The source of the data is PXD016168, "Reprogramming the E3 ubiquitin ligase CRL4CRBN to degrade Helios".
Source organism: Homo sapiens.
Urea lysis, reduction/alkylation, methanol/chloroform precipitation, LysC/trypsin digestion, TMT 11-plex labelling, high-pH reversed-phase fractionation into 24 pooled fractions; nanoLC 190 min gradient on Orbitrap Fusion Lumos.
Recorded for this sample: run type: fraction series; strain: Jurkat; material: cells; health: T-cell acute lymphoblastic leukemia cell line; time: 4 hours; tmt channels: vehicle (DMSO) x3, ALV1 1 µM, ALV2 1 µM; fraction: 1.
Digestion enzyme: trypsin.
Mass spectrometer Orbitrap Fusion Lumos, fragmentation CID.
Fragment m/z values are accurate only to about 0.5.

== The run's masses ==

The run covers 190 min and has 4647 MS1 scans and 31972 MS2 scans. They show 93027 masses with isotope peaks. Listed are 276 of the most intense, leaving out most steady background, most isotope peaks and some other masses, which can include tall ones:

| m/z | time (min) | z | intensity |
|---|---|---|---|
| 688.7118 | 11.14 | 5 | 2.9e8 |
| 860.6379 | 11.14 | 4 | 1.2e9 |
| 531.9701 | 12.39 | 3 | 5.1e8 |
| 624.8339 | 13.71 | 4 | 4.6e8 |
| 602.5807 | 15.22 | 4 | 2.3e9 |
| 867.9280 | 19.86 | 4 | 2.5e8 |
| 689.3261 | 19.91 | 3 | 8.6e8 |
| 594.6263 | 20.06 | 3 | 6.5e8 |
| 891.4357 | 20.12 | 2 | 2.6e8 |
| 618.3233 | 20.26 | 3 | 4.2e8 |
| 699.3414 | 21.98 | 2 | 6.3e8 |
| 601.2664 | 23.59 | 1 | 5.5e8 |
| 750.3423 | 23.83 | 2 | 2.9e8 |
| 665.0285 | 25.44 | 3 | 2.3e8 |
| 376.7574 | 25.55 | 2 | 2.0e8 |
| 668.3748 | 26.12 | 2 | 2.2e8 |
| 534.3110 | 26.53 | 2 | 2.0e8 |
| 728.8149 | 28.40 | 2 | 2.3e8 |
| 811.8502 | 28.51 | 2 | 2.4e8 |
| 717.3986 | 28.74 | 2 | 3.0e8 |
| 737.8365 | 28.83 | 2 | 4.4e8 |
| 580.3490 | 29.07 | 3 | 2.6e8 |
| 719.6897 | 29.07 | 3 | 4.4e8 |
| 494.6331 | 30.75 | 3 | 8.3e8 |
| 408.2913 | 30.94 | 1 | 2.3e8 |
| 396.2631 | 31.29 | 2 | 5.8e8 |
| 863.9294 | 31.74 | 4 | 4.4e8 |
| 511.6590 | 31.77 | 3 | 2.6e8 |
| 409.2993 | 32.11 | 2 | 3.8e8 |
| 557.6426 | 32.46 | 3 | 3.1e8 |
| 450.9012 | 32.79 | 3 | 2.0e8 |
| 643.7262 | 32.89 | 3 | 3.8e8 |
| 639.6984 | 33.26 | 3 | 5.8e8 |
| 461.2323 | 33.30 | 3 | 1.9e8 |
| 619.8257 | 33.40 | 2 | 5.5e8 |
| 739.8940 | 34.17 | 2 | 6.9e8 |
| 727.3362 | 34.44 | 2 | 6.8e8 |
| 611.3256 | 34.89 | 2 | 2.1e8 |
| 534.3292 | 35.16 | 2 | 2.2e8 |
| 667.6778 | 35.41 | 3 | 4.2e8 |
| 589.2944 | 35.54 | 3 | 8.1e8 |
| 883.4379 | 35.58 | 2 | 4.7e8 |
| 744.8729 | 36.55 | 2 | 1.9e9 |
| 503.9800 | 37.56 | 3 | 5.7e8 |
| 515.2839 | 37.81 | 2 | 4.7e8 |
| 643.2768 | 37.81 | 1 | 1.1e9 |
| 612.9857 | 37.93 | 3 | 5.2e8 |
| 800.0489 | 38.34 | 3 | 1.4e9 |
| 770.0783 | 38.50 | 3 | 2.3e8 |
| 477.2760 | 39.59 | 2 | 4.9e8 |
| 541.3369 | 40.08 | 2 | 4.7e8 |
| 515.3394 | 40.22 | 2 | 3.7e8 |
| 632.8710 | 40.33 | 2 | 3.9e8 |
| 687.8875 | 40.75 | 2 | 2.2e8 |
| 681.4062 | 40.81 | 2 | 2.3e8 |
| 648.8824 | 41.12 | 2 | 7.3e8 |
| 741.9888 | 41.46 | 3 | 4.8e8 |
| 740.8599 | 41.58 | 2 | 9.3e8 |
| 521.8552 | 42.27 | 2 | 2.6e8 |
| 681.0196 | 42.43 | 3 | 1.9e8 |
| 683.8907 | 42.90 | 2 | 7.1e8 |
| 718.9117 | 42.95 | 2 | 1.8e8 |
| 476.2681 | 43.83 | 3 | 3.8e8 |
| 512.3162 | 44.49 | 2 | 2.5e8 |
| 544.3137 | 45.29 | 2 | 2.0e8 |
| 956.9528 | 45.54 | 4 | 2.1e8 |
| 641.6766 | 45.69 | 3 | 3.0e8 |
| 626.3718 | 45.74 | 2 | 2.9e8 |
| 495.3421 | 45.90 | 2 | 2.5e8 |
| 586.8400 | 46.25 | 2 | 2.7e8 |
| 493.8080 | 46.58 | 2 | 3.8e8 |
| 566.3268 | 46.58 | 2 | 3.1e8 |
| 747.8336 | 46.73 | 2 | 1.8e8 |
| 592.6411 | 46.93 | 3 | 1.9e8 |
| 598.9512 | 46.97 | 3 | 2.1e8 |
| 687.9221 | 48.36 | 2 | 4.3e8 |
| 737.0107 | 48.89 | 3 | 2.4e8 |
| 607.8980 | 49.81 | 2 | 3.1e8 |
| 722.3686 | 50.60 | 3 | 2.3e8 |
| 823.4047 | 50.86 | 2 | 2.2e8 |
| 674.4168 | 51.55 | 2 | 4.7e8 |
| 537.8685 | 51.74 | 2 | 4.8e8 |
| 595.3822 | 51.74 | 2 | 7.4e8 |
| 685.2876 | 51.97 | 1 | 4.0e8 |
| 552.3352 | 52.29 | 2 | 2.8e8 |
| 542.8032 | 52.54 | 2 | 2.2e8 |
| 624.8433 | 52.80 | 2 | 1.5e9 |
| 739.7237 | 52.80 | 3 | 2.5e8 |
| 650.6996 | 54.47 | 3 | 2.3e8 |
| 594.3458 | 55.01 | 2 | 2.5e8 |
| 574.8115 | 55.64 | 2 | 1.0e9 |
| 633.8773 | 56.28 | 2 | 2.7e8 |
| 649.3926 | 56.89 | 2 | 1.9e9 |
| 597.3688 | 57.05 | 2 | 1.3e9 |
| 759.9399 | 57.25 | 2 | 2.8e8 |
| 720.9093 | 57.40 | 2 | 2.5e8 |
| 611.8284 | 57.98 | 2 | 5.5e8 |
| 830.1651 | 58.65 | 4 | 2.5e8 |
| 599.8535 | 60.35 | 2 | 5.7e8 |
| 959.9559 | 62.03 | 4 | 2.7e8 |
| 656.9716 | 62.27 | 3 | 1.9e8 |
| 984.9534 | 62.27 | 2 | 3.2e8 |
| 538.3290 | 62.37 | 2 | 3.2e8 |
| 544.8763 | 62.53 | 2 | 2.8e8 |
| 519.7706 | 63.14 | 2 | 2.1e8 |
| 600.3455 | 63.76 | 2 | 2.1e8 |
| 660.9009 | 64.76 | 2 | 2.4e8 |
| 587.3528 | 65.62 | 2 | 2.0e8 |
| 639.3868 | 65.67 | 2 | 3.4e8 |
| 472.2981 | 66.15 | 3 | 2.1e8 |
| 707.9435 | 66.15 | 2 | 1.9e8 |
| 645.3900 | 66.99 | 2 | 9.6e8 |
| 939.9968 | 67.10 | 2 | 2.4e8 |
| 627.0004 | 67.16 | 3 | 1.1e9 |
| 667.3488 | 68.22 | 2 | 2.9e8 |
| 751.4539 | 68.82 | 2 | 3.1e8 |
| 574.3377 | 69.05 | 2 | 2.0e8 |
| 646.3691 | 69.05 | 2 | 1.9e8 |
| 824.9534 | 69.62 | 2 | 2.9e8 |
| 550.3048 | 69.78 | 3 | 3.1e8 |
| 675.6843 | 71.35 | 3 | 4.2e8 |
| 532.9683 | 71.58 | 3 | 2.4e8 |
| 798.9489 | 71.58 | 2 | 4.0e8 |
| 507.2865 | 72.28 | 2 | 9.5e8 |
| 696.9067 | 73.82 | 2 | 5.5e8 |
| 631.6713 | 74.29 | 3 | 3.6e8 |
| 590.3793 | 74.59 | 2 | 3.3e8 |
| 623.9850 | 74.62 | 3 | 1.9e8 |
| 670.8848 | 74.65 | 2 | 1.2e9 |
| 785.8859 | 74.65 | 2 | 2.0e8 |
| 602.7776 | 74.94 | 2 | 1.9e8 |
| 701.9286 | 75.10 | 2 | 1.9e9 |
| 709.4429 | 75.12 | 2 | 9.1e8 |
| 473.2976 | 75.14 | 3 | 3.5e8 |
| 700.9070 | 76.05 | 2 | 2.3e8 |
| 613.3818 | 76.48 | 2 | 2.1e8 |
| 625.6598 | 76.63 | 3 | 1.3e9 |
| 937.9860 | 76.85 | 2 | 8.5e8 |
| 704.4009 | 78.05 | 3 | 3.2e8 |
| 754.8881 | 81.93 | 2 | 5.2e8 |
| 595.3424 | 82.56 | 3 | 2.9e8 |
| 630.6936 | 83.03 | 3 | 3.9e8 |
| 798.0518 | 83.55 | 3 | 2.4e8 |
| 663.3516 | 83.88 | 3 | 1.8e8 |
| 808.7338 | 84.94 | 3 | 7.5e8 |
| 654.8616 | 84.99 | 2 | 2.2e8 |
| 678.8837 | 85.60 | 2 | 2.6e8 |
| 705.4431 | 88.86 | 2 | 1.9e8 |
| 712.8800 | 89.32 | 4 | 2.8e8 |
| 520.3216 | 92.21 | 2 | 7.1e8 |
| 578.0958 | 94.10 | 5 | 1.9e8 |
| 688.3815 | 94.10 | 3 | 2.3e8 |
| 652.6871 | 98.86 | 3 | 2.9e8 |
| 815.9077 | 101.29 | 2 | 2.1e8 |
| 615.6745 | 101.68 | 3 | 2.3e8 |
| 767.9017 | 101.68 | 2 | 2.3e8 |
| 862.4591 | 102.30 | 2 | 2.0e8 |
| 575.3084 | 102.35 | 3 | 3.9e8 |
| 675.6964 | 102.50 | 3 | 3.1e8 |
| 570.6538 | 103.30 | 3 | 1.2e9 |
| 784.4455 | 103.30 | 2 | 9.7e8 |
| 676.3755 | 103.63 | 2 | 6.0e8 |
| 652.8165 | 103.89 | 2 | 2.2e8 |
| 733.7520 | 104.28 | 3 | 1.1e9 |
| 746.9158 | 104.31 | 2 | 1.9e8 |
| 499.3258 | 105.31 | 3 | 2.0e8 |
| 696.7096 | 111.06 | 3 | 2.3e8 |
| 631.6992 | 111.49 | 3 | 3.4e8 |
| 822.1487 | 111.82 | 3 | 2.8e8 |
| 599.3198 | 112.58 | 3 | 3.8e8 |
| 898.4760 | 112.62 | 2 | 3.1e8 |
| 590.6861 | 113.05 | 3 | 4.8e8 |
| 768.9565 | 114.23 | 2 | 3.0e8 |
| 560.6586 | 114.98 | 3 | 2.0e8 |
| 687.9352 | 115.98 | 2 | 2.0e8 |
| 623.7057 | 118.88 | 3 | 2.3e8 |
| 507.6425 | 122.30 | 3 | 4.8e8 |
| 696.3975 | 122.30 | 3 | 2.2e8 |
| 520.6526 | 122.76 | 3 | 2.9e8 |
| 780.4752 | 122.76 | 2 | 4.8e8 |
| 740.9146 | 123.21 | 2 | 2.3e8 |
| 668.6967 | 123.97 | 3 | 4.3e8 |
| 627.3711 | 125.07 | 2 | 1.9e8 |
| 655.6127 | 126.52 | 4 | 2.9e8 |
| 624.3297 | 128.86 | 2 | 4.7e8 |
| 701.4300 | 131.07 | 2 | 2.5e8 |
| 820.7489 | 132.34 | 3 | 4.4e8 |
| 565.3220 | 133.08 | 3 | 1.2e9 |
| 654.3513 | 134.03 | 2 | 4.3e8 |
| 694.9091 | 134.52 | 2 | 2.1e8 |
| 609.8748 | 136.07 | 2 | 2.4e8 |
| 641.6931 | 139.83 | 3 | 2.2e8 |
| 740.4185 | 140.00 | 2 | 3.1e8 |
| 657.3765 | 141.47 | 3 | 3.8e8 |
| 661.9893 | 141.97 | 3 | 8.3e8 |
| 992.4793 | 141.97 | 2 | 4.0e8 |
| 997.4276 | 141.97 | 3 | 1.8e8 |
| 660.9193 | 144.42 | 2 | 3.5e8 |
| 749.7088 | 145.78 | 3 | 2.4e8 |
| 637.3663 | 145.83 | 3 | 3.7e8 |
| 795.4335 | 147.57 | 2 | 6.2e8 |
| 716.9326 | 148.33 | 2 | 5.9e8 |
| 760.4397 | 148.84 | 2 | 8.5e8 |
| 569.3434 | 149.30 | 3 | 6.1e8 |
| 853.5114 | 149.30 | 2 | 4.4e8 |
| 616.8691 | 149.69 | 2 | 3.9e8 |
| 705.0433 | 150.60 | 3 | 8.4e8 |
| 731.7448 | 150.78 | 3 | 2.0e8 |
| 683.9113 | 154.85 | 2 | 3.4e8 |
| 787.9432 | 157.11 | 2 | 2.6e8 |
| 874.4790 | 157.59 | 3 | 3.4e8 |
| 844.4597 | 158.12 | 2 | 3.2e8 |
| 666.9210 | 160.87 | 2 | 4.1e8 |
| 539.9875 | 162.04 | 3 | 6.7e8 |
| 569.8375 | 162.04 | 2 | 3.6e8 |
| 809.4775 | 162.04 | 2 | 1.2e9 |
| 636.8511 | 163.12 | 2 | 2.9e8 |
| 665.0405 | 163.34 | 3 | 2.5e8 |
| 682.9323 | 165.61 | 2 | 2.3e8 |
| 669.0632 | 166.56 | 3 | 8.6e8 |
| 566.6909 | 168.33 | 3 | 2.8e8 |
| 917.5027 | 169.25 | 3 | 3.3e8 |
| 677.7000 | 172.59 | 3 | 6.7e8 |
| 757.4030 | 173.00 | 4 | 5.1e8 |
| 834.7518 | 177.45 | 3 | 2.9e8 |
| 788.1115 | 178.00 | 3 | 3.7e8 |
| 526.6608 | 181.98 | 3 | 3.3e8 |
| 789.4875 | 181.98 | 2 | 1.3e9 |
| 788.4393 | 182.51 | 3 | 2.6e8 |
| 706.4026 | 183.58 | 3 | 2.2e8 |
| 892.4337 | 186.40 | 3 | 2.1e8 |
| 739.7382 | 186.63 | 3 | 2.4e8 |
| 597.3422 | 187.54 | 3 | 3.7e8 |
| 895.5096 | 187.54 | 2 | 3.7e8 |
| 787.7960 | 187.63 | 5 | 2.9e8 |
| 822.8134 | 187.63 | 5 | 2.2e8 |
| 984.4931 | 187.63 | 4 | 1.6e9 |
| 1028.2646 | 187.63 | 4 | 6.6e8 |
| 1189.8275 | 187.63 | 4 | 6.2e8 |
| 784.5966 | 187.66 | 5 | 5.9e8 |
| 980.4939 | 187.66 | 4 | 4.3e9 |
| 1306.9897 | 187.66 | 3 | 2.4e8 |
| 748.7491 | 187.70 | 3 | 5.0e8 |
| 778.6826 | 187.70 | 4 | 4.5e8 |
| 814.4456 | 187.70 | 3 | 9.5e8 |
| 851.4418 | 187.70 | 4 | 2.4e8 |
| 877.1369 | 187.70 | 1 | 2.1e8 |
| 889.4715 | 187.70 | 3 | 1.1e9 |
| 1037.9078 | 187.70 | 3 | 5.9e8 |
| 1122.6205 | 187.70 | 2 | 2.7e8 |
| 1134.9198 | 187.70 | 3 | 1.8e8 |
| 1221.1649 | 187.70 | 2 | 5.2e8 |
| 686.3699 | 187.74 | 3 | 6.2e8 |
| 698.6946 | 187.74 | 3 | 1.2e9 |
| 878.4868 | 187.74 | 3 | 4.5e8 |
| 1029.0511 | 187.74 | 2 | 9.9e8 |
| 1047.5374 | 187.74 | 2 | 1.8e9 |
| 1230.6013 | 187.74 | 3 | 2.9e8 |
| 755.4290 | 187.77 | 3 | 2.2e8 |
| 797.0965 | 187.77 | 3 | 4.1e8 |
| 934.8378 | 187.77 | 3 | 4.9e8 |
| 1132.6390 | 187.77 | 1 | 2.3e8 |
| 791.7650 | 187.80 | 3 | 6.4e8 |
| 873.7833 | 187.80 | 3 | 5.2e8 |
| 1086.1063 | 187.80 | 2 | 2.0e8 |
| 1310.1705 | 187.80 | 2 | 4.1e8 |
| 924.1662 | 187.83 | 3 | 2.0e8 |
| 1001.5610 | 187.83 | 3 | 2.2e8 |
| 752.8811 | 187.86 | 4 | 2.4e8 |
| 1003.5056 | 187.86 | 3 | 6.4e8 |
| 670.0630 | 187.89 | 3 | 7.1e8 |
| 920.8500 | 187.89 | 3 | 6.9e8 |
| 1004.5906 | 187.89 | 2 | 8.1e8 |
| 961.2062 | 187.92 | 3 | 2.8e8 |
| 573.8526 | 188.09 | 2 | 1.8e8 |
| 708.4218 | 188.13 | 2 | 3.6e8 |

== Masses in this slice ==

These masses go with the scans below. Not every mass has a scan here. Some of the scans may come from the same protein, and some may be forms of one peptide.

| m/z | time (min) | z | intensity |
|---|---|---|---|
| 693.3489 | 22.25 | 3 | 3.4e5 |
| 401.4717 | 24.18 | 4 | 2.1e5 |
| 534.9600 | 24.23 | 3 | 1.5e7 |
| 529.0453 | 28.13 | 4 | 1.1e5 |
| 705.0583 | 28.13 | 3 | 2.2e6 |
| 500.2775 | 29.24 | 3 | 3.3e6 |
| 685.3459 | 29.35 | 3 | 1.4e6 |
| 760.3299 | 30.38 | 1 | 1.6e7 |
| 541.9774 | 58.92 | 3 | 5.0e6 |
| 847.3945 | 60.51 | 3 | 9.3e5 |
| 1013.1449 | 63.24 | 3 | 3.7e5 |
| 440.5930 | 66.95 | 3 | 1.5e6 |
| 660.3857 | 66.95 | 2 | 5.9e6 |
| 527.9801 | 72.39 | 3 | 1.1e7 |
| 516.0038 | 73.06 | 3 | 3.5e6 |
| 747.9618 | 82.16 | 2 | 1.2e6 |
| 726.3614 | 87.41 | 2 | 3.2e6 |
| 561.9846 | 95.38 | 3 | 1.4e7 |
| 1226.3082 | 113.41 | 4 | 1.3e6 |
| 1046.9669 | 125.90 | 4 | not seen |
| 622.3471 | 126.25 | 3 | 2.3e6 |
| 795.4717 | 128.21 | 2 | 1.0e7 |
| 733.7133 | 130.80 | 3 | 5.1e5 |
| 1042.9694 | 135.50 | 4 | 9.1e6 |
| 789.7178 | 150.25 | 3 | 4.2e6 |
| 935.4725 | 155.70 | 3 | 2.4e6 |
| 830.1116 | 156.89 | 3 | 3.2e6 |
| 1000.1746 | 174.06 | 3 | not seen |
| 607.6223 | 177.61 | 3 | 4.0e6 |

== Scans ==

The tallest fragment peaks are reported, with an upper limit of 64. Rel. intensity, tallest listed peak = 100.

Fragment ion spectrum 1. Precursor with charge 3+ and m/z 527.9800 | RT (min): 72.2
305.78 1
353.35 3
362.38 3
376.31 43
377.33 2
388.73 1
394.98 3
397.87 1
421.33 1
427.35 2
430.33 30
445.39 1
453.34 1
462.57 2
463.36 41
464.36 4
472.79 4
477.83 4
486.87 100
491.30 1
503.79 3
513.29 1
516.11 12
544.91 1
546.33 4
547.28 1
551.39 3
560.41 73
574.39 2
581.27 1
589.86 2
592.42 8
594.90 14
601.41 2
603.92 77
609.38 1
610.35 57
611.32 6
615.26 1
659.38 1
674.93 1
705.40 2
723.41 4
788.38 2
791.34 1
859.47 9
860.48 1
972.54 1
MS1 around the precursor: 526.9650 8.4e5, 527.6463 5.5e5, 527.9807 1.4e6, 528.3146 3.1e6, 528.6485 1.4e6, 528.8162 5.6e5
Candidate sequences:
  K[TMT6plex]SDVEAIFSK[TMT6plex] (very likely, 90%)
Ion assignments:
y(1) 376.31
y(2) 463.36
y(3) 610.35
y(4) 723.41
y(4)^2 362.38
y(6)^2 462.57
b(5)^2 394.98
b(6) 859.47
b(6)^2 430.33
b(7) 972.54
b(7)^2 486.87
b(9)^2 603.92
y(3)-H2O 592.42
b(7)-H2O^2 477.83
b(8)-H2O^2 551.39
b(9)-H2O^2 594.90
b(8)^2 or b(3) 560.41
y(1) 13C 377.33
y(2) 13C 464.36
y(3) 13C 611.32
b(6) 13C 860.48

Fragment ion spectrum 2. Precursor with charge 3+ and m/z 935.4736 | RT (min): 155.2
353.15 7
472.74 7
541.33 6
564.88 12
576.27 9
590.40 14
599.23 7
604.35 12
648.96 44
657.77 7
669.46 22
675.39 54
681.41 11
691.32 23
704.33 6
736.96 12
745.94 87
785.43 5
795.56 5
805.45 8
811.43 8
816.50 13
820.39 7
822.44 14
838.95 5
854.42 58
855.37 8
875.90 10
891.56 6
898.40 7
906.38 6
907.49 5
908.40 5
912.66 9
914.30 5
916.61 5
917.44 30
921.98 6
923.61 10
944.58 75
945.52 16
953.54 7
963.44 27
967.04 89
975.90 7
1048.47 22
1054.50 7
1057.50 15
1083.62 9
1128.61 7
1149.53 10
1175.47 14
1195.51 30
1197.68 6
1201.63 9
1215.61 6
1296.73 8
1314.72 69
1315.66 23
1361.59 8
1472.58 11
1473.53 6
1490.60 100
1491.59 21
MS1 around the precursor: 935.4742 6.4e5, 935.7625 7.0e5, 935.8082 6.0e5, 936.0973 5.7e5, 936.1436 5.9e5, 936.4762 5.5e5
Candidate sequences:
  [TMT6plex]-VIVQFQPSSVPDEWGTTQDGQTR (near certain, 99%)
Ion assignments:
y(5) 576.27
y(6) 704.33
y(7) 805.45
y(8) 906.38
y(9) 963.44
y(10) 1149.53
y(13) 1490.60
y(13)^2 745.94
y(14)^2 795.56
y(15)^2 838.95
b(3) 541.33
b(4) 669.46
b(5) 816.50
b(6) 944.58
b(8) 1128.61
b(8)^2 564.88
b(9) 1215.61
b(10) 1314.72
y(13)-H2O 1472.58
y(13)-H2O^2 736.96
b(9)-H2O 1197.68
b(10)-H2O 1296.73
b(14)-H2O^2 912.66
a(6) 916.61
b(6) 13C 945.52
y(13)-H2O 13C 1473.53
y(13) 13C 1491.59

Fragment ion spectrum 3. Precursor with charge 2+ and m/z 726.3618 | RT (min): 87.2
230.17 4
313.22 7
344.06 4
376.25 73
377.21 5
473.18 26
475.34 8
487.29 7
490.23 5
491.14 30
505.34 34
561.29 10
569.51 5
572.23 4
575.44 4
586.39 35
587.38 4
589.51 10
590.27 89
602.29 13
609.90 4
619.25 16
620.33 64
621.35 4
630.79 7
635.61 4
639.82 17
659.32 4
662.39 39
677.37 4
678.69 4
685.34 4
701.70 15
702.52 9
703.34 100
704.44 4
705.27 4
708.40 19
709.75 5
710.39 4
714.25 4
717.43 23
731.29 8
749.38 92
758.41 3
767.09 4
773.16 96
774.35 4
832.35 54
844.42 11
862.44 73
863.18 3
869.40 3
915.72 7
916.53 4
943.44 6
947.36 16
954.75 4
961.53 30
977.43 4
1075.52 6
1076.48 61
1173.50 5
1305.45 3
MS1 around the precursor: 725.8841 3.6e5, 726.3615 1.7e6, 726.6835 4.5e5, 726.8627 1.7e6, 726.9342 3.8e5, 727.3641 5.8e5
Candidate sequences:
  [Acetyl]-MTSEVIEDEK[TMT6plex] (near certain, 99%)
Ion assignments:
y(1) 376.25
y(2) 505.34
y(3) 620.33
y(4) 749.38
y(5) 862.44
y(6) 961.53
y(8)^2 589.51
y(9)^2 639.82
b(4) 491.14
b(5) 590.27
b(6) 703.34
b(7) 832.35
b(8) 947.36
b(9) 1076.48
y(2)-H2O 487.29
y(3)-H2O 602.29
y(4)-H2O 731.29
y(5)-H2O 844.42
y(6)-H2O 943.44
b(3)-H2O 344.06
b(4)-H2O 473.18
b(5)-H2O 572.23
b(6)-H2O 685.34
p-H2O^2 717.43
y(1) 13C 377.21
y(3) 13C 621.35
b(6) 13C 704.44

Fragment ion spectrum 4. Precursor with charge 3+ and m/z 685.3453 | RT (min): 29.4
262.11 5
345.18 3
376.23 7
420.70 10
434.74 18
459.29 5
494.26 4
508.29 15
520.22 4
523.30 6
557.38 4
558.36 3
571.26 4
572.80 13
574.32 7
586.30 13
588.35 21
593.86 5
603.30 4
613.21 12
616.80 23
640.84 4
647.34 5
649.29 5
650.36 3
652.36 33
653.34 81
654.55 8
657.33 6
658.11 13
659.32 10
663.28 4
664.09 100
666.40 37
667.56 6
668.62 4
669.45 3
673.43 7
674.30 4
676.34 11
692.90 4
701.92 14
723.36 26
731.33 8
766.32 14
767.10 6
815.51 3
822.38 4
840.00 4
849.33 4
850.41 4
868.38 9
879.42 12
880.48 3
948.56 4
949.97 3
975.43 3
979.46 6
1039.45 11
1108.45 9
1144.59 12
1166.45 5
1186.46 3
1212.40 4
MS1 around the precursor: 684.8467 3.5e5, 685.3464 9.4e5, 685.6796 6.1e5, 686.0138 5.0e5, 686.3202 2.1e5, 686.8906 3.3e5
Candidate sequences:
  [TMT6plex]-SVNGSGHFC[Carbamidomethyl]GVAEM[Oxidation]K[TMT6plex] (near certain, 99%)
Ion assignments:
y(1) 376.23
y(2) 523.30
y(2)^2 262.11
y(3) 652.36
y(4) 723.36
y(5) 822.38
y(6) 879.42
y(7) 1039.45
y(7)^2 520.22
y(8) 1186.46
y(8)^2 593.86
b(6) 731.33
b(7) 868.38
b(7)^2 434.74
b(8)^2 508.29
b(9)^2 588.35
b(10)^2 616.80
b(11)^2 666.40
b(12)^2 701.92
b(13)^2 766.32
b(14)^2 840.00
y(9)-H2O^2 653.34
b(7)-H2O 850.41
y(6) 13C 880.48

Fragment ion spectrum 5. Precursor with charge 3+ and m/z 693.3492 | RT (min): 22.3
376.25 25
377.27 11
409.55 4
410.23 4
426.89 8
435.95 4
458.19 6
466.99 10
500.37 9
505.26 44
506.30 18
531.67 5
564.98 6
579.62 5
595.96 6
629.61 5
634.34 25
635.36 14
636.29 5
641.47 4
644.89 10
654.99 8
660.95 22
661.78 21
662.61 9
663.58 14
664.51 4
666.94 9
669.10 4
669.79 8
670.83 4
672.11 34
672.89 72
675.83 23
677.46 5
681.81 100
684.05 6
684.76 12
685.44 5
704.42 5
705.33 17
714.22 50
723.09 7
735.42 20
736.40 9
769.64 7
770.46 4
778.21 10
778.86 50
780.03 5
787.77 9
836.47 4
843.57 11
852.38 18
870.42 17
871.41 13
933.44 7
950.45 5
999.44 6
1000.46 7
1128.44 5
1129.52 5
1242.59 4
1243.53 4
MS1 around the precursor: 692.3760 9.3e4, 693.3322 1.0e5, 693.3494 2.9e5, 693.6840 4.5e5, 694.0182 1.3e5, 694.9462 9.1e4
Candidate sequences:
  [TMT6plex]-NNPESVEENTTEEK[TMT6plex] (near certain, 99%)
Ion assignments:
y(1) 376.25
y(2) 505.26
y(3) 634.34
y(4) 735.42
y(5) 836.47
y(6) 950.45
b(2) 458.19
b(6) 870.42
b(7) 999.44
b(7)^2 500.37
b(8) 1128.44
b(8)^2 564.98
b(9) 1242.59
b(10)^2 672.11
b(12)^2 787.77
y(6)-NH3 933.44
b(10)-H2O^2 663.58
b(6)-H2O or b(13)^2 852.38
y(2) 13C 506.30
y(3) 13C 635.36
y(4) 13C 736.40

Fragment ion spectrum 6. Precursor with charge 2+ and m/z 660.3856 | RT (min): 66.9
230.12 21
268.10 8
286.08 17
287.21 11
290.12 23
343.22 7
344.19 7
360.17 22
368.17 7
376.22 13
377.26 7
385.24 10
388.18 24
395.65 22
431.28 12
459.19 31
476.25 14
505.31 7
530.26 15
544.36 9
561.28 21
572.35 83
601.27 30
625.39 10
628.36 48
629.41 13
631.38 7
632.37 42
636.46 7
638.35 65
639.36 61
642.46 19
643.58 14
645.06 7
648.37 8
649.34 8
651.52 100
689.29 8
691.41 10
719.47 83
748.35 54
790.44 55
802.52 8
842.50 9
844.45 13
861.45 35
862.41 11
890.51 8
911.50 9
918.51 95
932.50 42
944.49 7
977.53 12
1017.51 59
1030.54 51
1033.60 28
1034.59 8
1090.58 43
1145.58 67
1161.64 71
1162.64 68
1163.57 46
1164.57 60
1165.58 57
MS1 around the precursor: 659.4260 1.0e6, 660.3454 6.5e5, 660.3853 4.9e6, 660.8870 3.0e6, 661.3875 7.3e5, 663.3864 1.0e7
Candidate sequences:
  [TMT6plex]-GTALFAQVQR (near certain, 99%)
Ion assignments:
y(4) 530.26
y(5) 601.27
y(6) 748.35
y(7) 861.45
y(8) 932.50
y(9) 1033.60
b(2) 388.18
b(3) 459.19
b(4) 572.35
b(5) 719.47
b(6) 790.44
b(7) 918.51
b(8) 1017.51
b(9) 1145.58
y(2)-NH3 286.08
y(3)-NH3 385.24
y(7)-NH3 844.45
a(2) 360.17
a(3) 431.28
a(4) 544.36
a(5) 691.41
a(7) 890.51
p-H2O^2 651.52
y(7) 13C 862.41
y(9) 13C 1034.59

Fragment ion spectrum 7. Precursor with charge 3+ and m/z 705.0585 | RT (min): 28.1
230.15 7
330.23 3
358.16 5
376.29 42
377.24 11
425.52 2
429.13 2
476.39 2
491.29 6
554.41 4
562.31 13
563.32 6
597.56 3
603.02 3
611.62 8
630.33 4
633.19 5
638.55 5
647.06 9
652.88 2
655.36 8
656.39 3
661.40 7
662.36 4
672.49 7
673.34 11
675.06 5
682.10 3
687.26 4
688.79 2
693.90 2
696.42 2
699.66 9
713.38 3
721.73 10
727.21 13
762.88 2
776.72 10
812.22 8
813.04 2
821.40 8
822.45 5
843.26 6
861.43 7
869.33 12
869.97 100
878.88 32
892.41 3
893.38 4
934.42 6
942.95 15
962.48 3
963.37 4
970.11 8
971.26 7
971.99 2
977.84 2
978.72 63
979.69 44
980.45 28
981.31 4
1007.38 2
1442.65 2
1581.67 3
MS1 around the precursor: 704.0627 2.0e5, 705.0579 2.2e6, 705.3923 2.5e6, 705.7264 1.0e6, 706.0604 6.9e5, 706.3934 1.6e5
Candidate sequences:
  [TMT6plex]-QASRPPIQNAC[Carbamidomethyl]VADK[TMT6plex] (near certain, 99%)
Ion assignments:
y(1) 376.29
y(2) 491.29
y(3) 562.31
y(4) 661.40
y(5) 821.40
y(6) 892.41
y(10)^2 673.34
y(11)^2 721.73
y(14)^2 878.88
b(1) 358.16
b(2) 429.13
b(4) 672.49
b(8)^2 554.41
b(10)^2 647.06
b(11)^2 727.21
b(12)^2 776.72
b(4)-NH3 655.36
a(1) 330.23
b(14)^2 or y(14)-H2O^2 869.33
y(1) 13C 377.24
y(3) 13C 563.32
b(4)-NH3 13C 656.39
y(4) 13C 662.36
y(5) 13C 822.45

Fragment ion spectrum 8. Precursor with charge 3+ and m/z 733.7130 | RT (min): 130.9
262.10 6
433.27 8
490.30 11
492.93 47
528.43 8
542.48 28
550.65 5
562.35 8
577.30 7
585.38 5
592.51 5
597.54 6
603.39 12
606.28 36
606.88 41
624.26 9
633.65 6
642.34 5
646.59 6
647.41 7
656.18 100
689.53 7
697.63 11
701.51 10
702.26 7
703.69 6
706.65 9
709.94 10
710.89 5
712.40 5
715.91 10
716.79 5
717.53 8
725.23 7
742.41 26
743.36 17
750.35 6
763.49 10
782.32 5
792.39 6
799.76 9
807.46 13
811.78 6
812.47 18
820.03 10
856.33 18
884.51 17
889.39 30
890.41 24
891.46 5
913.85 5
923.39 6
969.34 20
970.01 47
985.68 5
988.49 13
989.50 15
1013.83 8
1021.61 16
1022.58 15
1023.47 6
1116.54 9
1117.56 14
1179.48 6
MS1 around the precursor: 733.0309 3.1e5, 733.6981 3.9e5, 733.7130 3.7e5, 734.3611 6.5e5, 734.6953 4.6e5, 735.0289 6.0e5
Candidate sequences:
  [TMT6plex]-C[Carbamidomethyl]GHLTADVQVFPRPEPF (near certain, 99%)
Ion assignments:
y(6) 742.41
y(7) 889.39
y(8) 988.49
y(9) 1116.54
y(12)^2 701.51
b(7)^2 492.93
b(8)^2 542.48
b(9)^2 606.28
b(10)^2 656.18
b(13)^2 856.33
b(14)^3 603.39
b(15)^2 969.34

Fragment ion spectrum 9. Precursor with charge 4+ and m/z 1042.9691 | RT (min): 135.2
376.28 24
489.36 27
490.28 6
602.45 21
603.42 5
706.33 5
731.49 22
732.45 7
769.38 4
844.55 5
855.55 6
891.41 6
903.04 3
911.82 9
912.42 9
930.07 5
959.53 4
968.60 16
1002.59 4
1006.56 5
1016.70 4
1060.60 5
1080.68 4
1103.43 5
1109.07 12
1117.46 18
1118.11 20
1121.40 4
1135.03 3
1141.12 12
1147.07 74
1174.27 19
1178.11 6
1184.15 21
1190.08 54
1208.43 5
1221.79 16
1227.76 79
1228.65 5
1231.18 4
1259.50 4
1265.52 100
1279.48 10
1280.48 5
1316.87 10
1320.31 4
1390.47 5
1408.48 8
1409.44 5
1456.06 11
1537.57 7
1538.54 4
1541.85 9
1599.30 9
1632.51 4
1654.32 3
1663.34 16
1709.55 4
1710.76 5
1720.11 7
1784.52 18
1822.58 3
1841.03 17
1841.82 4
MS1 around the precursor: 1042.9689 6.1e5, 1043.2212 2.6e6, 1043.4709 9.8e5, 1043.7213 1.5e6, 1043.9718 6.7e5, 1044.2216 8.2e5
Candidate sequences:
  [TMT6plex]-MESEGGADDSAEEGDLLDDDDNEDRGDDQLELIK[TMT6plex] (near certain, 99%)
Ion assignments:
y(1) 376.28
y(2) 489.36
y(3) 602.45
y(4) 731.49
y(5) 844.55
y(15)^2 1002.59
y(18)^2 1174.27
y(21)^2 1316.87
b(2) 490.28
b(4) 706.33
b(7) 891.41
b(8) 1006.56
b(9) 1121.40
b(10) 1208.43
b(11) 1279.48
b(12) 1408.48
b(13) 1537.57
b(15) 1709.55
b(16)^2 911.82
b(17)^2 968.60
b(20)^2 1141.12
b(25)^2 1456.06
b(27)^2 1541.85
b(28)^2 1599.30
b(29)^2 1663.34
b(31)^2 1784.52
b(32)^2 1841.03
b(9)-H2O 1103.43
b(12)-H2O 1390.47
b(17)-H2O^2 959.53
b(29)-H2O^2 1654.32
b(30)-H2O^2 1710.76
y(17)^2 or y(28)^3 1117.46
y(3) 13C 603.42
y(4) 13C 732.45
b(11) 13C 1280.48
b(12) 13C 1409.44
b(13) 13C 1538.54

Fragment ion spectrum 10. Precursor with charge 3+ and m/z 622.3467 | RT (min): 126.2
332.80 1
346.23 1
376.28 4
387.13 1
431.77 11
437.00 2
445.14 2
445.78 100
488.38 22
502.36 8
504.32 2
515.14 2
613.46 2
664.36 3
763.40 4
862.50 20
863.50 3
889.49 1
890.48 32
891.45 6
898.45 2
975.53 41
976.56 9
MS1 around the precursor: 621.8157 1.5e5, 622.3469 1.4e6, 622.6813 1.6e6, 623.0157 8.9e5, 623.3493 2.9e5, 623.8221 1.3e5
Candidate sequences:
  [TMT6plex]-AVTDFVIPEC[Carbamidomethyl]QK[TMT6plex] (near certain, 99%)
Ion assignments:
y(1) 376.28
y(2) 504.32
y(3) 664.36
y(5) 890.48
y(5)^2 445.78
y(6)^2 502.36
b(5) 763.40
b(6) 862.50
b(6)^2 431.77
b(7) 975.53
b(7)^2 488.38
b(6) 13C 863.50
y(5) 13C 891.45
b(7) 13C 976.56

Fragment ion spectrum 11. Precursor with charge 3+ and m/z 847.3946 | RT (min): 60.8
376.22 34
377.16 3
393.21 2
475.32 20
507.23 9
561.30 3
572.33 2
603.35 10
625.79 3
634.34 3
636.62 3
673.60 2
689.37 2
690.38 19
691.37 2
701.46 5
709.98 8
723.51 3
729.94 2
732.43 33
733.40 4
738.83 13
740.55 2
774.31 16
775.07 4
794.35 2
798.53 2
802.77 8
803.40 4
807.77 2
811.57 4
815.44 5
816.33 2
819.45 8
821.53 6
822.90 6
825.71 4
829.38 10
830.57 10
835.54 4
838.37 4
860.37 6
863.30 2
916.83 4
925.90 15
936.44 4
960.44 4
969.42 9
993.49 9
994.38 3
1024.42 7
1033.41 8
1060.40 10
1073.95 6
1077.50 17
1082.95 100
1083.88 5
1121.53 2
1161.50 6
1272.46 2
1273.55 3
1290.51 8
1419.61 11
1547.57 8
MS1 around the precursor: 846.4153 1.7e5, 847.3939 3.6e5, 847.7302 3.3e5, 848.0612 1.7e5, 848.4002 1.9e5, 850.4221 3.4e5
Candidate sequences:
  [TMT6plex]-IGDGEDDETEEGAGDMSQVK[TMT6plex] (near certain, 99%)
Ion assignments:
y(1) 376.22
y(2) 475.32
y(3) 603.35
y(4) 690.38
y(5) 821.53
y(6) 936.44
y(7) 993.49
y(9) 1121.53
y(9)^2 561.30
y(10)^2 625.79
b(4) 572.33
b(8) 1060.40
b(9) 1161.50
b(10) 1290.51
b(11) 1419.61
b(12)^2 738.83
b(13) 1547.57
b(13)^2 774.31
b(14)^2 802.77
b(15)^2 860.37
b(16)^2 925.90
b(17)^2 969.42
b(18)^2 1033.41
b(19)^2 1082.95
y(5)-H2O 803.40
b(10)-H2O 1272.46
b(16)-H2O^2 916.83
b(17)-H2O^2 960.44
b(18)-H2O^2 1024.42
b(19)-H2O^2 1073.95
y(1) 13C 377.16
y(4) 13C 691.37
y(7) 13C 994.38

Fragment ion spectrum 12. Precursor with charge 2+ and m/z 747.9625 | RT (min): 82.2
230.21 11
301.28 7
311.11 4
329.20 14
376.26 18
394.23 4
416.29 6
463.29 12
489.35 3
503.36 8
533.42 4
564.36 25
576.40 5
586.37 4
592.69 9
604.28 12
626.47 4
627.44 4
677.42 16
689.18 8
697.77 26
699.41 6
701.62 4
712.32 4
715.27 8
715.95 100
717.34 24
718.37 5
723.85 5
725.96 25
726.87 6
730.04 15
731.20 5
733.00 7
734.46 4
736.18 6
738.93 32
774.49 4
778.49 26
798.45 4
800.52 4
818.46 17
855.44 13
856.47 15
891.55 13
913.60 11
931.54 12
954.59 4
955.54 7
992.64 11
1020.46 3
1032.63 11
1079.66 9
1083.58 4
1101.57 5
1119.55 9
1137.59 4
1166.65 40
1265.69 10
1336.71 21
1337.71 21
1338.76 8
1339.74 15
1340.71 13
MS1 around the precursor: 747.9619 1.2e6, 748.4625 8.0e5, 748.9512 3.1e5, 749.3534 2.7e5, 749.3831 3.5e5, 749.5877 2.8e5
Candidate sequences:
  [TMT6plex]-VSSTLTLTSK[TMT6plex] (near certain, 99%)
Ion assignments:
y(1) 376.26
y(2) 463.29
y(3) 564.36
y(4) 677.42
y(5) 778.49
y(6) 891.55
y(7) 992.64
y(8) 1079.66
y(9) 1166.65
b(1) 329.20
b(2) 416.29
b(3) 503.36
b(4) 604.28
b(5) 717.34
b(6) 818.46
b(7) 931.54
b(8) 1032.63
b(9) 1119.55
b(4)-H2O 586.37
b(5)-H2O 699.41
b(6)-H2O 800.52
b(7)-H2O 913.60
b(9)-H2O 1101.57
a(1) 301.28
a(4) 576.40
p-H2O^2 738.93
b(5) 13C 718.37

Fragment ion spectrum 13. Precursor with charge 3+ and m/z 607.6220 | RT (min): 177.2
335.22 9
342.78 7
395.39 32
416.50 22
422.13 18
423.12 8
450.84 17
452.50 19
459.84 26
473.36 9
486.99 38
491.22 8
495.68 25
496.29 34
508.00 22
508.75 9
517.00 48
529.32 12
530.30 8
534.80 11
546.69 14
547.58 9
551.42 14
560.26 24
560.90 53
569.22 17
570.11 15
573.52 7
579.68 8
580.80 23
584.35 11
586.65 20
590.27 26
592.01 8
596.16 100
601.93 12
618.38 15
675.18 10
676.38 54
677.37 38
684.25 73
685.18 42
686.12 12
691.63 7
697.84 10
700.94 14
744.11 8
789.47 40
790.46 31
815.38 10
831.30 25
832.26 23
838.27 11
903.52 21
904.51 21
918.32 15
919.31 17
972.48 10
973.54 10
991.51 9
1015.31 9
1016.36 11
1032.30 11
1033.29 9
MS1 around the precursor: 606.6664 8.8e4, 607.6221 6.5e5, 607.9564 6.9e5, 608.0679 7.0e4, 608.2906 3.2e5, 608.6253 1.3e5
Candidate sequences:
  [TMT6plex]-IADFLNSFDM[Oxidation]SC[Carbamidomethyl]R (near certain, 99%)
Ion assignments:
y(2) 335.22
y(3) 422.13
y(4) 569.22
y(5) 684.25
y(5)^2 342.78
y(6) 831.30
y(6)^2 416.50
y(7) 918.32
y(7)^2 459.84
y(8) 1032.30
y(8)^2 517.00
y(9)^2 573.52
b(3) 529.32
b(4) 676.38
b(5) 789.47
b(5)^2 395.39
b(6) 903.52
b(6)^2 452.50
b(7)^2 495.68
b(11)^2 744.11
y(8)-NH3 1015.31
b(7)-H2O^2 486.99
b(10)-H2O^2 691.63
p-H2O^3 601.93
y(5) 13C 685.18
y(8) 13C 1033.29

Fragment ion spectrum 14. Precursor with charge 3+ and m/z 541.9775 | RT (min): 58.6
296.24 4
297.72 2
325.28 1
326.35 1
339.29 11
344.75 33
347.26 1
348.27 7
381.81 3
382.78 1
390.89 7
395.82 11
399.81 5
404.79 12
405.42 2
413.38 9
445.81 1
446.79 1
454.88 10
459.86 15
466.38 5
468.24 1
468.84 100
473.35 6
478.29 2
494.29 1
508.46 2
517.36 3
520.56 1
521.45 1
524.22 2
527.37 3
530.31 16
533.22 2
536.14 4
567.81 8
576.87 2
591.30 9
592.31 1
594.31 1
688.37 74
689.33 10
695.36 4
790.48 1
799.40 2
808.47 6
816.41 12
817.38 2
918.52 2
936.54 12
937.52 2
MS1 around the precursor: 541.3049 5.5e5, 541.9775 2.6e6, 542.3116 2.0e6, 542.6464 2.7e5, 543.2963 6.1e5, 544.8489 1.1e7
Candidate sequences:
  [TMT6plex]-VHAGTLQPPFTAR (near certain, 99%)
Ion assignments:
y(5) 591.30
y(5)^2 296.24
y(6) 688.37
y(6)^2 344.75
y(7) 816.41
b(2) 466.38
b(5) 695.36
b(5)^2 348.27
b(6) 808.47
b(6)^2 404.79
b(7) 936.54
b(7)^2 468.84
b(8)^2 517.36
y(7)-H2O^2 399.81
b(6)-H2O^2 395.82
b(7)-H2O^2 459.86
y(5) 13C 592.31
y(6) 13C 689.33
y(7) 13C 817.38
b(7) 13C 937.52

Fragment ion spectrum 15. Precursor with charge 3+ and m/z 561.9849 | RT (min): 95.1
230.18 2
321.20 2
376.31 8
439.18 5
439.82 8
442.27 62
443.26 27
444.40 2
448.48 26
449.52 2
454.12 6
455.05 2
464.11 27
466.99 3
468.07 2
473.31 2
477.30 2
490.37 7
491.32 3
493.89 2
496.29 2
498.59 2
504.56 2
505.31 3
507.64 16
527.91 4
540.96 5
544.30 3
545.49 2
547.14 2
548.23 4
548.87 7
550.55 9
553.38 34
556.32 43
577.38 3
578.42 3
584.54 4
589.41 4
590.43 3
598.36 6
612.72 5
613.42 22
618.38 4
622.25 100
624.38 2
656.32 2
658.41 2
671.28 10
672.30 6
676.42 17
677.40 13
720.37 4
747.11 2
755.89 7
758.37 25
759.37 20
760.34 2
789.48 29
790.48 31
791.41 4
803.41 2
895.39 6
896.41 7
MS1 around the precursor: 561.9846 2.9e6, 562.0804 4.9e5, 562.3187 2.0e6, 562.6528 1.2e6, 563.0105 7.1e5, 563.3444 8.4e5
Candidate sequences:
  [TMT6plex]-IFSVIHSNDPVAR (near certain, 99%)
Ion assignments:
y(4) 442.27
y(7) 758.37
y(8) 895.39
y(8)^2 448.48
b(2) 490.37
b(3) 577.38
b(4) 676.42
b(5) 789.48
b(6)^2 464.11
b(7)^2 507.64
b(9)^2 622.25
b(4)-H2O 658.41
y(6) or y(12)^2 671.28
p-H2O^3 556.32
b(2) 13C 491.32

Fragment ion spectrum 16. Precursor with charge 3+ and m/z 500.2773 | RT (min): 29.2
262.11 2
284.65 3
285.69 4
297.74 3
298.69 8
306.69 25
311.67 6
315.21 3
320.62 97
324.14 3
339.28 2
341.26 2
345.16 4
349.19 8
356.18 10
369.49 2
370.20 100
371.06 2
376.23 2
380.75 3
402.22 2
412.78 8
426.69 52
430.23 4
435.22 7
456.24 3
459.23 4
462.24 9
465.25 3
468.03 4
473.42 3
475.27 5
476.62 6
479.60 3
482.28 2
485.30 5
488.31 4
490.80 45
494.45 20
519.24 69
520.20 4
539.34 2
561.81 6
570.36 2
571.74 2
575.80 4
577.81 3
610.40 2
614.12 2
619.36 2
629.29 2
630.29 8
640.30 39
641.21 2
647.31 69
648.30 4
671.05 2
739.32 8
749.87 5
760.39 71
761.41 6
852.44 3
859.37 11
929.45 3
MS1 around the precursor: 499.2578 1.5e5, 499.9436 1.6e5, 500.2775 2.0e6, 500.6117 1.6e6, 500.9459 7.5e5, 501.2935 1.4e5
Candidate sequences:
  [TMT6plex]-DGTHVLQGLSSR (near certain, 99%)
Ion assignments:
y(2) 262.11
y(3) 349.19
y(4) 462.24
y(5) 519.24
y(6) 647.31
y(6)^2 324.14
y(7) 760.39
y(7)^2 380.75
y(8) 859.37
y(8)^2 430.23
y(11)^2 577.81
b(1) 345.16
b(2) 402.22
b(4) 640.30
b(4)^2 320.62
b(5) 739.32
b(5)^2 370.20
b(6) 852.44
b(6)^2 426.69
b(7)^2 490.80
b(9)^2 575.80
b(10)^2 619.36
a(3) 475.27
p-H2O^3 494.45
y(5) 13C 520.20
b(4) 13C 641.21
y(6) 13C 648.30
y(7) 13C 761.41

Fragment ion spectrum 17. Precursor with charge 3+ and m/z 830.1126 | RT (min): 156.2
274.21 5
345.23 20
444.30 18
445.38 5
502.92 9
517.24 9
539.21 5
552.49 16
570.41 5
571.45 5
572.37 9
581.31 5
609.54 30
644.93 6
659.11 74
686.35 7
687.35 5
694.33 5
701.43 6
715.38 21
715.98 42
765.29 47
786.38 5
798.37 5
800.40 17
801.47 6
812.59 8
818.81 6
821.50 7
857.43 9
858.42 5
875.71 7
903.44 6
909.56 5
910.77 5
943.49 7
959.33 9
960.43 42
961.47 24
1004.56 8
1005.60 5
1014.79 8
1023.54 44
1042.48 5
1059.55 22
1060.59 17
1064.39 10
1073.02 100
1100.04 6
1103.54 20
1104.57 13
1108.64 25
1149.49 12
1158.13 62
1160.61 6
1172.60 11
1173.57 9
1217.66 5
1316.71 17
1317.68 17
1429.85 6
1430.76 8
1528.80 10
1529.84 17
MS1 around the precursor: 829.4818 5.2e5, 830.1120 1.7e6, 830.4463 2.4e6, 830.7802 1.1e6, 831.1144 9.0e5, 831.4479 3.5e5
Candidate sequences:
  [TMT6plex]-EGIQAEFVGGVLVC[Carbamidomethyl]NNQVAVR (near certain, 99%)
Ion assignments:
y(2) 274.21
y(3) 345.23
y(4) 444.30
y(5) 572.37
y(6) 686.35
y(7) 800.40
y(8) 960.43
y(9) 1059.55
y(10) 1172.60
b(6) 857.43
b(7) 1004.56
b(7)^2 502.92
b(8) 1103.54
b(8)^2 552.49
b(9) 1160.61
b(10) 1217.66
b(10)^2 609.54
b(11) 1316.71
b(11)^2 659.11
b(12) 1429.85
b(12)^2 715.38
b(13) 1528.80
b(13)^2 765.29
b(16)^2 959.33
b(18)^2 1073.02
y(8)-NH3 943.49
y(9)-NH3 1042.48
y(4) 13C 445.38
y(7) 13C 801.47
b(6) 13C 858.42
y(8) 13C 961.47
b(7) 13C 1005.60
y(9) 13C 1060.59
b(8) 13C 1104.57
y(10) 13C 1173.57
b(11) 13C 1317.68

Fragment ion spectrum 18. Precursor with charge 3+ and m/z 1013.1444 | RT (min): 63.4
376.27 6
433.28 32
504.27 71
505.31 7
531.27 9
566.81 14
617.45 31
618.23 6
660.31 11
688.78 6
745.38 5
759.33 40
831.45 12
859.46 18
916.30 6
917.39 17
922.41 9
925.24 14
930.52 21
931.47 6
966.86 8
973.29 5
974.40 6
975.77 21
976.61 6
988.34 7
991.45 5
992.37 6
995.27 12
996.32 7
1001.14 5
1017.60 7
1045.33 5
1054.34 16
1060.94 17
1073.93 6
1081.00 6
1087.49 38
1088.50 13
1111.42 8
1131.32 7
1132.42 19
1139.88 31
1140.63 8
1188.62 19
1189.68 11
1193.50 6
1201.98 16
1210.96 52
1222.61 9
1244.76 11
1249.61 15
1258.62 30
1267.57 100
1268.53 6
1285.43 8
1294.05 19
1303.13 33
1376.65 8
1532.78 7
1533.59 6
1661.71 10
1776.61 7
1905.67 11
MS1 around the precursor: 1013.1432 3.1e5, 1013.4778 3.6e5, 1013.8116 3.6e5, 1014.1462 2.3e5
Candidate sequences:
  [TMT6plex]-EGDEVGTGITDDNEDEN[Deamidated]SANQIAGK[TMT6plex] (very likely, 95%)
Ion assignments:
y(1) 376.27
y(2) 433.28
y(3) 504.27
y(4) 617.45
y(5) 745.38
y(6) 859.46
y(7) 930.52
y(8) 1017.60
y(9) 1132.42
y(9)^2 566.81
y(11) 1376.65
y(11)^2 688.78
y(15)^2 925.24
y(16)^2 975.77
y(18)^2 1060.94
y(19)^2 1111.42
y(20)^2 1139.88
b(3) 531.27
b(4) 660.31
b(5) 759.33
b(7) 917.39
b(8) 974.40
b(9) 1087.49
b(10) 1188.62
b(13) 1532.78
b(14) 1661.71
b(14)^2 831.45
b(15) 1776.61
b(16) 1905.67
b(18)^2 1054.34
b(21)^2 1210.96
b(22)^2 1267.57
b(23)^2 1303.13
y(15)-H2O^2 916.30
y(16)-H2O^2 966.86
b(18)-H2O^2 1045.33
b(19)-H2O^2 1081.00
b(21)-H2O^2 1201.98
b(22)-H2O^2 1258.62
b(23)-H2O^2 1294.05
y(3) 13C 505.31
y(7) 13C 931.47
b(9) 13C 1088.50
b(13) 13C 1533.59

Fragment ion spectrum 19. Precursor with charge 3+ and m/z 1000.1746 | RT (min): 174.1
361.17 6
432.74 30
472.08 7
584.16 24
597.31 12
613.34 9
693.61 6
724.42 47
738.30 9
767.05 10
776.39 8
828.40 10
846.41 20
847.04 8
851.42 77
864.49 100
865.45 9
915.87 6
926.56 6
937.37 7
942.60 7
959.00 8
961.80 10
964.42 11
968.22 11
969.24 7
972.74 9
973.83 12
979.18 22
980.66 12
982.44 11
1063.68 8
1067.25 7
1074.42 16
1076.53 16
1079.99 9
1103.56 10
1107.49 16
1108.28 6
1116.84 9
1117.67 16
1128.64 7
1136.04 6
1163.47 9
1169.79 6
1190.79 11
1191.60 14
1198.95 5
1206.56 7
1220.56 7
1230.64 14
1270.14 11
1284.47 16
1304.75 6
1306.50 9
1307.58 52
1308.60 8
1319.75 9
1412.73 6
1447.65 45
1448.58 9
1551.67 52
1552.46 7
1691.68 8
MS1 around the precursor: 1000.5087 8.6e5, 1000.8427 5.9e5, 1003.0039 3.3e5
Candidate sequences: unassigned

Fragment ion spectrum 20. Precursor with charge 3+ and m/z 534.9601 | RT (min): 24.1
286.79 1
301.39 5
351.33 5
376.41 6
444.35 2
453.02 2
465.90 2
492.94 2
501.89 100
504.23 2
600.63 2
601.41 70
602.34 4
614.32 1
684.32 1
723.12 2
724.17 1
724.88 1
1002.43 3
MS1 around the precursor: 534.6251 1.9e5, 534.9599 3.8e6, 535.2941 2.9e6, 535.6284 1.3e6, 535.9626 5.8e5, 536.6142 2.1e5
Candidate sequences:
  [TMT6plex]-RGEEWDPQK[TMT6plex] (near certain, 99%)
Ion assignments:
y(1) 376.41
y(3) 601.41
y(3)^2 301.39
b(4)^2 351.33
b(5)^2 444.35
b(6) 1002.43
b(6)^2 501.89
y(3) 13C 602.34

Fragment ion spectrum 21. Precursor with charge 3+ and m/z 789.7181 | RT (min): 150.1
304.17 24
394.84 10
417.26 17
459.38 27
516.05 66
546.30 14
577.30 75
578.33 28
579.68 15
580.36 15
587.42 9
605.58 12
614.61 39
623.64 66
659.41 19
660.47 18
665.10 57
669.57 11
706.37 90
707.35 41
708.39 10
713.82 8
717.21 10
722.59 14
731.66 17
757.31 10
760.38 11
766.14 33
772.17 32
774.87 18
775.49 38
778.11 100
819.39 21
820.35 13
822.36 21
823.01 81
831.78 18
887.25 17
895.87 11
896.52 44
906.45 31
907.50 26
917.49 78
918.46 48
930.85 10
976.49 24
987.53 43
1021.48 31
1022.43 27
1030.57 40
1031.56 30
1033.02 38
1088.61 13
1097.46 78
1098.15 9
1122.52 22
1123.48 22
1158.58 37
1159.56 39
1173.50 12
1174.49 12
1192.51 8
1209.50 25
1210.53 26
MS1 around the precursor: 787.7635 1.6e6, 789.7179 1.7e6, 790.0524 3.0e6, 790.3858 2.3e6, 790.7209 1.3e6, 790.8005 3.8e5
Candidate sequences:
  [TMT6plex]-MANLEELQSTDSLEC[Carbamidomethyl]LER (near certain, 99%)
Ion assignments:
y(2) 304.17
y(3) 417.26
y(4) 577.30
y(5) 706.37
y(6) 819.39
y(7) 906.45
y(8) 1021.48
y(9) 1122.52
y(10) 1209.50
y(10)^2 605.58
y(11)^2 669.57
b(3) 546.30
b(4) 659.41
b(6) 917.49
b(7) 1030.57
b(8) 1158.58
b(9)^2 623.64
b(11)^2 731.66
b(12)^2 774.87
b(13)^2 831.78
b(14)^2 895.87
b(17)^2 1097.46
y(10)-NH3 1192.51
b(10)-H2O^2 665.10
b(11)-H2O^2 722.59
y(4) 13C 578.33
y(5) 13C 707.35
y(6) 13C 820.35
b(6) 13C 918.46
b(7) 13C 1031.56

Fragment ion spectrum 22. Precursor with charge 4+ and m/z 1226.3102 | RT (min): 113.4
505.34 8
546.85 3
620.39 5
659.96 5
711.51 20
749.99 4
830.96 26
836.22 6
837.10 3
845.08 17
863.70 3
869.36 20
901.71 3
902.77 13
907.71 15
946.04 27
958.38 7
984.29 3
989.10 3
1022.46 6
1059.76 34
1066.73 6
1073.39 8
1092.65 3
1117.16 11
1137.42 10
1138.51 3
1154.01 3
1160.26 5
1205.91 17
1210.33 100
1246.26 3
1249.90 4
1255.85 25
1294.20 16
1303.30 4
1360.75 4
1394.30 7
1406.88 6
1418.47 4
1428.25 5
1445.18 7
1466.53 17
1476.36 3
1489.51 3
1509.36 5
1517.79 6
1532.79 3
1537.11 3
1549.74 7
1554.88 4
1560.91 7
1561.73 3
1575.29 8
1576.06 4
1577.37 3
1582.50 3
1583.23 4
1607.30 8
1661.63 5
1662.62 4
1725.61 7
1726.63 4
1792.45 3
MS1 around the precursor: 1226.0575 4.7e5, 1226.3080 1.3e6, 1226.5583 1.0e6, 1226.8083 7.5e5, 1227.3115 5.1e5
Candidate sequences:
  [TMT6plex]-M[Oxidation]ESEGGADDSAEEGDLLDDDDNEDRGDDQLELIK[TMT6plex]DDEK[TMT6plex] as its M+1 isotope (very likely, 95%)
Ion assignments:
y(2) 505.34
y(3) 620.39
y(5) 1092.65
y(5)^2 546.85
y(7)^2 659.96
y(9) 1560.91
y(10)^2 845.08
y(11)^2 902.77
y(14)^2 1066.73
y(18)^2 1303.30
y(19)^2 1360.75
y(19)^3 907.71
y(20)^3 946.04
y(23)^3 1059.76
y(25)^3 1117.16
y(29)^3 1255.85
b(8) 1022.46
b(9) 1137.42
b(15) 1725.61
b(27)^2 1549.74
b(28)^2 1607.30
b(31)^2 1792.45
y(30)^3 or y(18)-H2O^2 1294.20
b(9) 13C 1138.51
y(9) 13C 1561.73
b(15) 13C 1726.63

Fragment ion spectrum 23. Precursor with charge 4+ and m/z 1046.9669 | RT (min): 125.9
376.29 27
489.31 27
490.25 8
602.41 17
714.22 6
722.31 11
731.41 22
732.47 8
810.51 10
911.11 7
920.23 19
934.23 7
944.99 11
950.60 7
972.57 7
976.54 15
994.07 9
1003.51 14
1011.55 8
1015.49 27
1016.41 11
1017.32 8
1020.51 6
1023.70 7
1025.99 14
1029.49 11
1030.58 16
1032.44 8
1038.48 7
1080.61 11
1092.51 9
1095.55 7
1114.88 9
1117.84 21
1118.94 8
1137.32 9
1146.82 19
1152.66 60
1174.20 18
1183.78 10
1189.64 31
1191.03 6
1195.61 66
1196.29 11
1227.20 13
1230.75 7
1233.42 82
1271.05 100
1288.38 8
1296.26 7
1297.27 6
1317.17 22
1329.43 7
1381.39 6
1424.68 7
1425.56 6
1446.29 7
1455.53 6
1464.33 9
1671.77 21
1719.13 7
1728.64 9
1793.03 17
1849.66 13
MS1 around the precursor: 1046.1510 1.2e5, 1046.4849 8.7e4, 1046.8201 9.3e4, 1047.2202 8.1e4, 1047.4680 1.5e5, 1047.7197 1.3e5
Relative to scan 9, this peptide measures about 15.99 Da heavier. Shared peaks include scan 9's y(1), y(2), y(3), y(4) and y(18)^2. Shifted by that mass, divided by the ion's charge: that scan's b(4) to 722.31, b(9) to 1137.32, b(12) to 1424.68, b(17)^2 to 976.54.
Candidate sequences:
  [TMT6plex]-M[Oxidation]ESEGGADDSAEEGDLLDDDDNEDRGDDQLELIK[TMT6plex] (very likely, 90%)
Ion assignments:
y(1) 376.29
y(2) 489.31
y(3) 602.41
y(4) 731.41
y(6) 972.57
y(14)^2 944.99
y(17)^2 1117.84
y(18)^2 1174.20
y(19)^2 1230.75
y(20)^2 1288.38
y(22)^2 1381.39
y(32)^3 1227.20
b(4) 722.31
b(9) 1137.32
b(12) 1424.68
b(17)^2 976.54
y(2) 13C 490.25
y(4) 13C 732.47
b(12) 13C 1425.56

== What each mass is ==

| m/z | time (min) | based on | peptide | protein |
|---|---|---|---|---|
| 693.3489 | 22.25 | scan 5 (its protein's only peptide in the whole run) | [TMT6plex]-NNPESVEENTTEEK[TMT6plex] | STK33 (rests on one peptide) |
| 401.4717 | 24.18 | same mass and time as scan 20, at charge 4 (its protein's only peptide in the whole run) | [TMT6plex]-RGEEWDPQK[TMT6plex] | SPAG7 (rests on one peptide) |
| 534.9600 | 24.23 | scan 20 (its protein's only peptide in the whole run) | [TMT6plex]-RGEEWDPQK[TMT6plex] | SPAG7 (rests on one peptide) |
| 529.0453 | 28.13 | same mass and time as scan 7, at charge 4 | [TMT6plex]-QASRPPIQNAC[Carbamidomethyl]VADK[TMT6plex] | RRP36 |
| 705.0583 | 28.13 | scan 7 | [TMT6plex]-QASRPPIQNAC[Carbamidomethyl]VADK[TMT6plex] | RRP36 |
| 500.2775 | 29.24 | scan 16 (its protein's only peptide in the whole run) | [TMT6plex]-DGTHVLQGLSSR | YOD1 (rests on one peptide) |
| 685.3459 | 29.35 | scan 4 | [TMT6plex]-SVNGSGHFC[Carbamidomethyl]GVAEM[Oxidation]K[TMT6plex] | YTHDF1 (or a close relative) |
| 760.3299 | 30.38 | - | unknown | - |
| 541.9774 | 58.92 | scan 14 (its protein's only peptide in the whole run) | [TMT6plex]-VHAGTLQPPFTAR | INTS5 (rests on one peptide) |
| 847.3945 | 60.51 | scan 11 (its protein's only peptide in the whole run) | [TMT6plex]-IGDGEDDETEEGAGDMSQVK[TMT6plex] | MAPK8IP3 (rests on one peptide) |
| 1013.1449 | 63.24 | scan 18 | [TMT6plex]-EGDEVGTGITDDNEDEN[Deamidated]SANQIAGK[TMT6plex] | INTS14 |
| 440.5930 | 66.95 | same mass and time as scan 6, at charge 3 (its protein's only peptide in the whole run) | [TMT6plex]-GTALFAQVQR | RSAD1 (rests on one peptide) |
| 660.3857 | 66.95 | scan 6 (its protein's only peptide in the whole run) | [TMT6plex]-GTALFAQVQR | RSAD1 (rests on one peptide) |
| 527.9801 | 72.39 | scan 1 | K[TMT6plex]SDVEAIFSK[TMT6plex] | HNRNPC (or a close relative) |
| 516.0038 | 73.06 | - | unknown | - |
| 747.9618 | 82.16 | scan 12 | [TMT6plex]-VSSTLTLTSK[TMT6plex] | FERRY3 |
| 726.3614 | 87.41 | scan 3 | [Acetyl]-MTSEVIEDEK[TMT6plex] | NTMT1 |
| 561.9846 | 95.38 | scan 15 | [TMT6plex]-IFSVIHSNDPVAR | INTS7 |
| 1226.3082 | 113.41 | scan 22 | [TMT6plex]-M[Oxidation]ESEGGADDSAEEGDLLDDDDNEDRGDDQLELIK[TMT6plex]DDEK[TMT6plex] as its M+1 isotope | HNRNPC |
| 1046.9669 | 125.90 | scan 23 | [TMT6plex]-M[Oxidation]ESEGGADDSAEEGDLLDDDDNEDRGDDQLELIK[TMT6plex] | HNRNPC |
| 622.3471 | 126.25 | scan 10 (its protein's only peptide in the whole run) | [TMT6plex]-AVTDFVIPEC[Carbamidomethyl]QK[TMT6plex] | MIS18BP1 (rests on one peptide) |
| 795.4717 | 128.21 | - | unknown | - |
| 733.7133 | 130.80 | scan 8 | [TMT6plex]-C[Carbamidomethyl]GHLTADVQVFPRPEPF | INTS14 |
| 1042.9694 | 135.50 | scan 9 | [TMT6plex]-MESEGGADDSAEEGDLLDDDDNEDRGDDQLELIK[TMT6plex] | HNRNPC |
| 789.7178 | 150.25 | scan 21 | [TMT6plex]-MANLEELQSTDSLEC[Carbamidomethyl]LER | INTS14 |
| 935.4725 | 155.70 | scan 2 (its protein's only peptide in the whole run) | [TMT6plex]-VIVQFQPSSVPDEWGTTQDGQTR | SEC23IP (rests on one peptide) |
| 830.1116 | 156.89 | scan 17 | [TMT6plex]-EGIQAEFVGGVLVC[Carbamidomethyl]NNQVAVR | CPSF2 |
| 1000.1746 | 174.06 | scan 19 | unknown | - |
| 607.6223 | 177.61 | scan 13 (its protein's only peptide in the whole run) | [TMT6plex]-IADFLNSFDM[Oxidation]SC[Carbamidomethyl]R | BRK1 (rests on one peptide) |

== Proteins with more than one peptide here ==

- Scans 1, 9, 22 and 23: 3 peptides of Heterogeneous nuclear ribonucleoproteins C1/C2 (HNRNPC, P07910). These scans cover residues 30-39 and 251-288 of its 306 residues. 1 of the peptides could also come from a close relative.
- Scans 8, 18 and 21: 3 peptides of Integrator complex subunit 14 (INTS14, Q96SY0). These scans cover residues 157-174, 218-234 and 281-305 of its 518 residues.